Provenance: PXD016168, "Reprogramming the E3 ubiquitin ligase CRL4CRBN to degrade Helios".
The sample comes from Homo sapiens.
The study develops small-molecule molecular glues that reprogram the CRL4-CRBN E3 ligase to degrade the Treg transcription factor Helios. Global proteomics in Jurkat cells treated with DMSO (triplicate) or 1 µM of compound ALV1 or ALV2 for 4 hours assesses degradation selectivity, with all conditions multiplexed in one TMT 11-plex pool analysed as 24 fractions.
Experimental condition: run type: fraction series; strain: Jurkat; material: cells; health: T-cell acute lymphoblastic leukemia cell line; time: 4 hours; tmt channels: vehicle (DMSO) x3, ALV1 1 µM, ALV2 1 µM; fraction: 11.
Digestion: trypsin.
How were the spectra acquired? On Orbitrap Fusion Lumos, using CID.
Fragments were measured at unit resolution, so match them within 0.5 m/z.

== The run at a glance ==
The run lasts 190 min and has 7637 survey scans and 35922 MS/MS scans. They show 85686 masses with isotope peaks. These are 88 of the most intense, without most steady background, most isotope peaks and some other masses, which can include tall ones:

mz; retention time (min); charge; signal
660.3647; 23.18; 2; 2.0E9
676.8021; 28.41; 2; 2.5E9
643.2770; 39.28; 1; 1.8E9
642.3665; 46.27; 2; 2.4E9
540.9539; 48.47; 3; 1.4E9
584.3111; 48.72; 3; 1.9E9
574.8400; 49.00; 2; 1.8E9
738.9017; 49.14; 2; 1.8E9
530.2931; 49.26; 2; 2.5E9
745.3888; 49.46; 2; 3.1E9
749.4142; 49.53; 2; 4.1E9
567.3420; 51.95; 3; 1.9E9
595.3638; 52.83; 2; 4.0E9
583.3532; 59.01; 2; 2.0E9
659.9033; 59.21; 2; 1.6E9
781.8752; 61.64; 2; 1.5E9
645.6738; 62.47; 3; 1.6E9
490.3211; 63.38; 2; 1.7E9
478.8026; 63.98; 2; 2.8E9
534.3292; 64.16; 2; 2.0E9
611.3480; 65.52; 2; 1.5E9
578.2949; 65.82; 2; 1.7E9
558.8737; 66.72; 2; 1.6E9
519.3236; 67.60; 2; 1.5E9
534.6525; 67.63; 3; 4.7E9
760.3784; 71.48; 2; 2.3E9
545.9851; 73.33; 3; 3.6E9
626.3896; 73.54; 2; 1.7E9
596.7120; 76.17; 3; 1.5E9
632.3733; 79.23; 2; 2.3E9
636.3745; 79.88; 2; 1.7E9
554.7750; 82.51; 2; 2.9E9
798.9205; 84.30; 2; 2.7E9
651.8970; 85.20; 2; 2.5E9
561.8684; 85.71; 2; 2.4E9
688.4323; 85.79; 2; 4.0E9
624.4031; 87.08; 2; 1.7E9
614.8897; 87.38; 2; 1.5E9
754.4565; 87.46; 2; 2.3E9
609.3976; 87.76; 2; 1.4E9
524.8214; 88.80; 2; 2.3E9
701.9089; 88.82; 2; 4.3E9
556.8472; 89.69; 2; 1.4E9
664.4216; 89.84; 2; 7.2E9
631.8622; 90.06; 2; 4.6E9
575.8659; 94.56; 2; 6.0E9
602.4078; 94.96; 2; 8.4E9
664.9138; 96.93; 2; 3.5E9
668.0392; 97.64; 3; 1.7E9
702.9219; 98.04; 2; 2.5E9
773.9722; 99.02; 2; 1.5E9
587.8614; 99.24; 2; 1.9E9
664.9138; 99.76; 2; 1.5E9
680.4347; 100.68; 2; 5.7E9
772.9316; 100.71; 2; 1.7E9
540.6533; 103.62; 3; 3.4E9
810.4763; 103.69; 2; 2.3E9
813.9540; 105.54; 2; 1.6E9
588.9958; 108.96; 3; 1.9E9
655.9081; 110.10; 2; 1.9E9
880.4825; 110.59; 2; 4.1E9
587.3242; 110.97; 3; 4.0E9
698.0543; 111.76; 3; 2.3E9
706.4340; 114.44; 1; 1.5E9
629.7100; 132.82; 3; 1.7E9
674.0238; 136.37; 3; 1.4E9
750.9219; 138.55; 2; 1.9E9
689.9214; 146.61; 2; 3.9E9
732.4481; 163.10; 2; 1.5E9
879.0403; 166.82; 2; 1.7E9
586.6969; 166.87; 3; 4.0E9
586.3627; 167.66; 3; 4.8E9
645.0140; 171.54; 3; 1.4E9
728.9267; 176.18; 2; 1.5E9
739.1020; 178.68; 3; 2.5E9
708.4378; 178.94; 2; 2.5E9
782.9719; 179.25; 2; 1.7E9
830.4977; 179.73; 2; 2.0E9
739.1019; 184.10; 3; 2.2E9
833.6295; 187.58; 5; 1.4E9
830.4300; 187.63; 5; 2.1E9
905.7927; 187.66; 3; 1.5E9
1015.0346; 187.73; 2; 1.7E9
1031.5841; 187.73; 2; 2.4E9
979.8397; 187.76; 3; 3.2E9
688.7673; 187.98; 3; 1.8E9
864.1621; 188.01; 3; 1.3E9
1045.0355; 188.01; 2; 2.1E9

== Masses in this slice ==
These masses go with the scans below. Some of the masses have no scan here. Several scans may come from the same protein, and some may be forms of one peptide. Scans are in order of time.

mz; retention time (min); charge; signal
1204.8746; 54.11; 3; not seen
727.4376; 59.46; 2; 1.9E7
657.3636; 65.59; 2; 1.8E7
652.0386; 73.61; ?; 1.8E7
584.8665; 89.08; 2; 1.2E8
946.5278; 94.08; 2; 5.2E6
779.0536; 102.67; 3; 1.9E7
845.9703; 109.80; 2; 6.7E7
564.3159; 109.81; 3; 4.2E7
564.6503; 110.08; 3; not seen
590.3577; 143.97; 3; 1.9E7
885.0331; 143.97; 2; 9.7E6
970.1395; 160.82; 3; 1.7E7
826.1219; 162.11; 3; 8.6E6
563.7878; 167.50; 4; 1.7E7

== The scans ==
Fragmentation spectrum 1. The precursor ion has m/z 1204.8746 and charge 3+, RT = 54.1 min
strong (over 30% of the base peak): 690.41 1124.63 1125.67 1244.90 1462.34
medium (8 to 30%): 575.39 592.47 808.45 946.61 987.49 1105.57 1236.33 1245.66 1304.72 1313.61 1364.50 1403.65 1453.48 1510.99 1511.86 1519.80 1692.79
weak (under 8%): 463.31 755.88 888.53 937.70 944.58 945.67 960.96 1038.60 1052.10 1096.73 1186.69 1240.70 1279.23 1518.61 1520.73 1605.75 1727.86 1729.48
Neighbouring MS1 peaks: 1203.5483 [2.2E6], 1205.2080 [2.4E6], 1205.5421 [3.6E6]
Call: [TMT6plex]-VMDDPTVHPC[Carbamidomethyl]EPANQSSDYDSTETDESK[TMT6plex]
Confidence: 0.99
Close rivals: none close
Annotated peaks:
463.31	y2
592.47	y3
808.45	y5
937.70	y6
1038.60	y7
1240.70	y9
1518.61	y11
1605.75	y12
1692.79	y13
1313.61	y21++
1462.34	y24++
1519.80	y25++
575.39	b3
690.41	b4
888.53	b6
987.49	b7
1124.63	b8
755.88	b11++
960.96	b15++
1105.57	b18++
1304.72	y21-H2O++
1279.23	b21-H2O++
1236.33	y20-H2O++ or b20-NH3++
1244.90	b20++ or y20++
1453.48	y24-H2O++ or b24++

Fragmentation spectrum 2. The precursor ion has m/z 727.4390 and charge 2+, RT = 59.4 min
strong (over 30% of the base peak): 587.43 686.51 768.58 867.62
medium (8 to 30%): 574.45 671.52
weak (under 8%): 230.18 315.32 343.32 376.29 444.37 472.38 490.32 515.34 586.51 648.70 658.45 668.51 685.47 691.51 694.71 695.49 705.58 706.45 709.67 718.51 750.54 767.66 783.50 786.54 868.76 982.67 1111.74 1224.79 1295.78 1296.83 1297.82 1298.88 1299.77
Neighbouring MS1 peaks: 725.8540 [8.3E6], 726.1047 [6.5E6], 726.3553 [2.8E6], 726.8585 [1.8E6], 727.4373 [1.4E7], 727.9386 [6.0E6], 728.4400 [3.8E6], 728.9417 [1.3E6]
Call: [TMT6plex]-IEDVPPPTK[TMT6plex]
Confidence: 0.99
Close rivals: none close
Annotated peaks:
376.29	y1
574.45	y3
671.52	y4
768.58	y5
867.62	y6
982.67	y7
1111.74	y8
343.32	b1
472.38	b2
587.43	b3
686.51	b4
783.50	b5
750.54	y5-H2O
315.32	a1
444.37	a2
658.45	a4
718.51	p-H2O++
868.76	y6 iso1

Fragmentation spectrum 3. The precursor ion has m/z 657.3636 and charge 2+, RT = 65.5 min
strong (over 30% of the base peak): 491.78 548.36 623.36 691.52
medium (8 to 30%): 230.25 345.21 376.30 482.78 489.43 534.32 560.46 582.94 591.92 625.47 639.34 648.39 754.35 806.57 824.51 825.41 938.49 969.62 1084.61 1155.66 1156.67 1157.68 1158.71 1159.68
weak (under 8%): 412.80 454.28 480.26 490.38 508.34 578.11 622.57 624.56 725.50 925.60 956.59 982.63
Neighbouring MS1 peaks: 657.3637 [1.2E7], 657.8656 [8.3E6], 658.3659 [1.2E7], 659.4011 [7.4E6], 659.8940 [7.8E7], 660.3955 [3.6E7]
Call: [TMT6plex]-DYDMALK[TMT6plex]
Confidence: 0.99
Close rivals: none close
Annotated peaks:
376.30	y1
489.43	y2
560.46	y3
691.52	y4
806.57	y5
969.62	y6
345.21	b1
508.34	b2
623.36	b3
754.35	b4
825.41	b5
938.49	b6
480.26	a2
648.39	p-H2O++

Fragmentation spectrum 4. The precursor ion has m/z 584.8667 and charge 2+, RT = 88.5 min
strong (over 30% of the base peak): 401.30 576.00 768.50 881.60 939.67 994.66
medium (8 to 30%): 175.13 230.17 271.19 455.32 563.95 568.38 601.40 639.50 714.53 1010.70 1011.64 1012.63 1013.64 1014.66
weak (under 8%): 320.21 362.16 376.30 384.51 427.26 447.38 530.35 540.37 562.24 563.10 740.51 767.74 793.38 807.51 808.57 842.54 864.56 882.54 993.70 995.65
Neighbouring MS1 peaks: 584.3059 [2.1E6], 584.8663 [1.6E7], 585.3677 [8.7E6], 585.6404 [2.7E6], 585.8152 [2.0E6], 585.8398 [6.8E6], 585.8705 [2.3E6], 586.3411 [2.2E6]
Call: [TMT6plex]-PQIAEIIR
Confidence: 0.99
Close rivals: none close
Annotated peaks:
175.13	y1
401.30	y3
530.35	y4
601.40	y5
714.53	y6
842.54	y7
455.32	b2
568.38	b3
639.50	b4
768.50	b5
881.60	b6
994.66	b7
271.19	y2-NH3
864.56	b6-NH3
427.26	a2
540.37	a3
740.51	a5
576.00	p-H2O++
882.54	b6 iso1
995.65	b7 iso1

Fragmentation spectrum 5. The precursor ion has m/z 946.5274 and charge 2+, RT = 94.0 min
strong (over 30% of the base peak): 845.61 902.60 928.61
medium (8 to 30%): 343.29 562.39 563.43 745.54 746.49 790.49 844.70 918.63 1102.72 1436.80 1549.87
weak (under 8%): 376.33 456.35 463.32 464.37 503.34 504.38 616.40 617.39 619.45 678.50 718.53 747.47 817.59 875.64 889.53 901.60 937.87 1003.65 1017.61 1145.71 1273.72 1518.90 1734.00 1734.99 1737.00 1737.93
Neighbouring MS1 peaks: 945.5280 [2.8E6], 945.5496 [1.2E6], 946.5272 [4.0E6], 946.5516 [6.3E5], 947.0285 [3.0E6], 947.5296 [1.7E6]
Call: [TMT6plex]-LIYQQQVSSLEAQR
Confidence: 0.99
Close rivals: none close
Annotated peaks:
503.34	y4
616.40	y5
790.49	y7
889.53	y8
1017.61	y9
1145.71	y10
1273.72	y11
1436.80	y12
1549.87	y13
343.29	b1
456.35	b2
619.45	b3
875.64	b5
1003.65	b6
1102.72	b7
1518.90	b11

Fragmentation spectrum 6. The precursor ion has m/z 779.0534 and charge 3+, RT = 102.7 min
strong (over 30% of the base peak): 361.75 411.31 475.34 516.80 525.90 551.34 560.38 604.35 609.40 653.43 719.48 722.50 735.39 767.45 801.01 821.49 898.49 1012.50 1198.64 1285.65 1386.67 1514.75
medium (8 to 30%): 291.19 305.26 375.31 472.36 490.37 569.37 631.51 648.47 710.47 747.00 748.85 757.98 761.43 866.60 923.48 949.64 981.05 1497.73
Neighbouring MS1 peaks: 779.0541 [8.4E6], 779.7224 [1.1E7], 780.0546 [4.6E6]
Call: [TMT6plex]-NQHLVQTSWNYMNDSLR
Confidence: 0.99
Close rivals: none close
Annotated peaks:
375.31	y3
490.37	y4
604.35	y5
735.39	y6
898.49	y7
1012.50	y8
1198.64	y9
1285.65	y10
1386.67	y11
1514.75	y12
757.98	y12++
472.36	b2
609.40	b3
305.26	b3++
722.50	b4
361.75	b4++
821.49	b5
411.31	b5++
949.64	b6
475.34	b6++
525.90	b7++
569.37	b8++
719.48	b10++
801.01	b11++
866.60	b12++
981.05	b14++
1497.73	y12-NH3
748.85	y12-H2O++
560.38	b8-H2O++
653.43	b9-H2O++
710.47	b10-H2O++
923.48	b13++ or y15-H2O++

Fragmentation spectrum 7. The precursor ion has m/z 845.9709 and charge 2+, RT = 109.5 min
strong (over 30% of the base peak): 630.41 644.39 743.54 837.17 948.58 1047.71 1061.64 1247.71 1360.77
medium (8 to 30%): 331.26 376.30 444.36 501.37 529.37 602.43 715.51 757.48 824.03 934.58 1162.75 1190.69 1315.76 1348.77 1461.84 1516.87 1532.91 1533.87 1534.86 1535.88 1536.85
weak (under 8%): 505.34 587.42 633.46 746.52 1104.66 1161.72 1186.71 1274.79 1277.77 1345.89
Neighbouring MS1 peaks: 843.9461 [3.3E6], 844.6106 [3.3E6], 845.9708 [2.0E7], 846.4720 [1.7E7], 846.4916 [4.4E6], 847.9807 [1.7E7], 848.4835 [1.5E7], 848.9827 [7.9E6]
Call: [TMT6plex]-TLGEIPTYGLAGNR
Confidence: 0.99
Close rivals: none close
Annotated peaks:
587.42	y6
948.58	y9
1061.64	y10
1190.69	y11
1247.71	y12
1360.77	y13
331.26	b1
444.36	b2
501.37	b3
630.41	b4
743.54	b5
1104.66	b8
1161.72	b9
1274.79	b10
1345.89	b11
1516.87	b13
602.43	a4
715.51	a5
837.17	p-H2O++

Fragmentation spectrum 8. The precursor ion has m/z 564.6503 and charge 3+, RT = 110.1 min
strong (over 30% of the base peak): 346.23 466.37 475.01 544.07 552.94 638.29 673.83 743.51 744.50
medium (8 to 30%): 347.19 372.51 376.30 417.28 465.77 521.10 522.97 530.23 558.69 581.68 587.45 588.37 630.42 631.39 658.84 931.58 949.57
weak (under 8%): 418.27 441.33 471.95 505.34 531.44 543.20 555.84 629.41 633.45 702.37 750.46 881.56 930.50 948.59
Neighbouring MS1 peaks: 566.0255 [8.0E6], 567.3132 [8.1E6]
Call: [TMT6plex]-TLGEIPTYGLAGNR as its M+1 isotope
Confidence: 0.99
Close rivals: none close
Annotated peaks:
346.23	y3
417.28	y4
530.23	y5
587.45	y6
750.46	y7
948.59	y9
475.01	y9++
630.42	b4
743.51	b5
372.51	b5++
552.94	b8++
581.68	b9++
638.29	b10++
673.83	b11++
930.50	y9-H2O
465.77	y9-H2O++
544.07	b8-H2O++
558.69	p-H2O+++
418.27	y4 iso1
631.39	b4 iso1

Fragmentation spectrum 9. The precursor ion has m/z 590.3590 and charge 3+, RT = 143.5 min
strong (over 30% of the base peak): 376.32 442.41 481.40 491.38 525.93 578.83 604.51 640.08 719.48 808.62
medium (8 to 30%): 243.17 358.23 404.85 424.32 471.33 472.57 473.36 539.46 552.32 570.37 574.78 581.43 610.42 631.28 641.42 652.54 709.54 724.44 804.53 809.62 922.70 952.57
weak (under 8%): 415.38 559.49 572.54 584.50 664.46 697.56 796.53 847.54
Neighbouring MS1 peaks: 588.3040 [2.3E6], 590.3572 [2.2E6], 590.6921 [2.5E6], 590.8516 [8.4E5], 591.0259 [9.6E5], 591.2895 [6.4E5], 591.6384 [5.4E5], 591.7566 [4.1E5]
Call: [TMT6plex]-LVPLGVNQDLDK[TMT6plex]
Confidence: 0.99
Close rivals: none close
Annotated peaks:
376.32	y1
491.38	y2
604.51	y3
719.48	y4
847.54	y5
481.40	y6++
559.49	y8++
664.46	y10++
442.41	b2
539.46	b3
652.54	b4
709.54	b5
808.62	b6
404.85	b6++
922.70	b7
525.93	b8++
640.08	b10++
697.56	b11++
472.57	y6-H2O++
424.32	y5++ or b2-H2O
584.50	p-H2O+++
809.62	b6 iso1

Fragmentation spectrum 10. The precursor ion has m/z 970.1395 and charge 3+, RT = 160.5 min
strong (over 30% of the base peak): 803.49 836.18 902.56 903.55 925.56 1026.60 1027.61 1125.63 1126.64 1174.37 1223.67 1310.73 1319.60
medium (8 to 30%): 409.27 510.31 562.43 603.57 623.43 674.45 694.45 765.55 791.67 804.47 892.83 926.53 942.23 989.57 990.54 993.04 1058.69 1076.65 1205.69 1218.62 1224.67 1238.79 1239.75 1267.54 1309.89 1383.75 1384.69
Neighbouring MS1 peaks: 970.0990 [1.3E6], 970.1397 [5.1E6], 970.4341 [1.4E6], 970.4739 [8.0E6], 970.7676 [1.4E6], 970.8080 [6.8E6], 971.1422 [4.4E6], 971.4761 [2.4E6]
Call: [TMT6plex]-EDSLEVSSFC[Carbamidomethyl]SEALVTC[Carbamidomethyl]AALTHPR
Confidence: 0.99
Close rivals: none close
Annotated peaks:
409.27	y3
510.31	y4
623.43	y5
694.45	y6
765.55	y7
925.56	y8
1026.60	y9
1125.63	y10
1238.79	y11
1309.89	y12
1174.37	y21++
674.45	b4
803.49	b5
902.56	b6
989.57	b7
1076.65	b8
1223.67	b9
1383.75	b10
836.18	b13++
892.83	b14++
942.23	b15++
1319.60	b22++
1058.69	b8-H2O
1205.69	b9-H2O
791.67	b12-H2O++
804.47	b5 iso1
903.55	b6 iso1
926.53	y8 iso1
990.54	b7 iso1
1027.61	y9 iso1
1126.64	y10 iso1
1224.67	b9 iso1
1239.75	y11 iso1
1384.69	b10 iso1

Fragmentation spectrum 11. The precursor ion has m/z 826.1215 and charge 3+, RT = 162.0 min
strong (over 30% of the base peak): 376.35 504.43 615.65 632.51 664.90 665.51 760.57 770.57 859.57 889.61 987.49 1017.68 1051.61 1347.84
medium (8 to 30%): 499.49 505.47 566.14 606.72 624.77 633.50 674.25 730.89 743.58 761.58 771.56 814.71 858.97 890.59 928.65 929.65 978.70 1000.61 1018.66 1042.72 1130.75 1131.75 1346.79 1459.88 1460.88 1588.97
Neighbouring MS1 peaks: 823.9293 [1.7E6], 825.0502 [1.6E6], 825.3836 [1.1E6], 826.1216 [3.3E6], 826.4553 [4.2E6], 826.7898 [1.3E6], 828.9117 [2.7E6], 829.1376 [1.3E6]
Call: [TMT6plex]-VNDLVGTSMTVLQEQQQK[TMT6plex]
Confidence: 0.99
Close rivals: none close
Annotated peaks:
376.35	y1
504.43	y2
632.51	y3
760.57	y4
889.61	y5
1017.68	y6
1130.75	y7
566.14	y7++
770.57	b5
928.65	b7
624.77	b10++
1346.79	b11
674.25	b11++
1459.88	b12
858.97	b14++
987.49	b16++
743.58	y4-NH3
1000.61	y6-NH3
664.90	b11-H2O++
615.65	y8++ or b10-H2O++
505.47	y2 iso1
633.50	y3 iso1
761.58	y4 iso1
771.56	b5 iso1
890.59	y5 iso1
929.65	b7 iso1
1018.66	y6 iso1
1131.75	y7 iso1

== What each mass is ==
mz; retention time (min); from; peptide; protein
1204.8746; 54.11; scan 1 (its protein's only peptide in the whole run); [TMT6plex]-VMDDPTVHPC[Carbamidomethyl]EPANQSSDYDSTETDESK[TMT6plex]; DGKH (rests on one peptide)
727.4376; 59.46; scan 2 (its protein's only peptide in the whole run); [TMT6plex]-IEDVPPPTK[TMT6plex]; PAXIP1 (rests on one peptide)
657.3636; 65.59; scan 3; [TMT6plex]-DYDMALK[TMT6plex]; NAA16
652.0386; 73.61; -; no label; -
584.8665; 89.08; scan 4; [TMT6plex]-PQIAEIIR; PUM3
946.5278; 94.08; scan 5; [TMT6plex]-LIYQQQVSSLEAQR; CEP63
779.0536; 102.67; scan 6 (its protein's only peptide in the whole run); [TMT6plex]-NQHLVQTSWNYMNDSLR; CCNL2 (rests on one peptide)
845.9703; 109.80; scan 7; [TMT6plex]-TLGEIPTYGLAGNR; SART1
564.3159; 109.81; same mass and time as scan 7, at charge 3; [TMT6plex]-TLGEIPTYGLAGNR; SART1
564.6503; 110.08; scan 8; [TMT6plex]-TLGEIPTYGLAGNR as its M+1 isotope; SART1
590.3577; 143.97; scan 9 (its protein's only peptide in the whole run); [TMT6plex]-LVPLGVNQDLDK[TMT6plex]; BRPF1 (rests on one peptide)
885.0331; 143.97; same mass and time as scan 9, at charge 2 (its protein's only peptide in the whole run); [TMT6plex]-LVPLGVNQDLDK[TMT6plex]; BRPF1 (rests on one peptide)
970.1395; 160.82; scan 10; [TMT6plex]-EDSLEVSSFC[Carbamidomethyl]SEALVTC[Carbamidomethyl]AALTHPR; PELP1
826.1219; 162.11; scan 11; [TMT6plex]-VNDLVGTSMTVLQEQQQK[TMT6plex]; CEP63
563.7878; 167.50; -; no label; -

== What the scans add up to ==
- Scans 5 and 11: 2 peptides of Centrosomal protein of 63 kDa (CEP63, Q96MT8). These scans cover residues 161-174 and 234-251 of its 703 residues.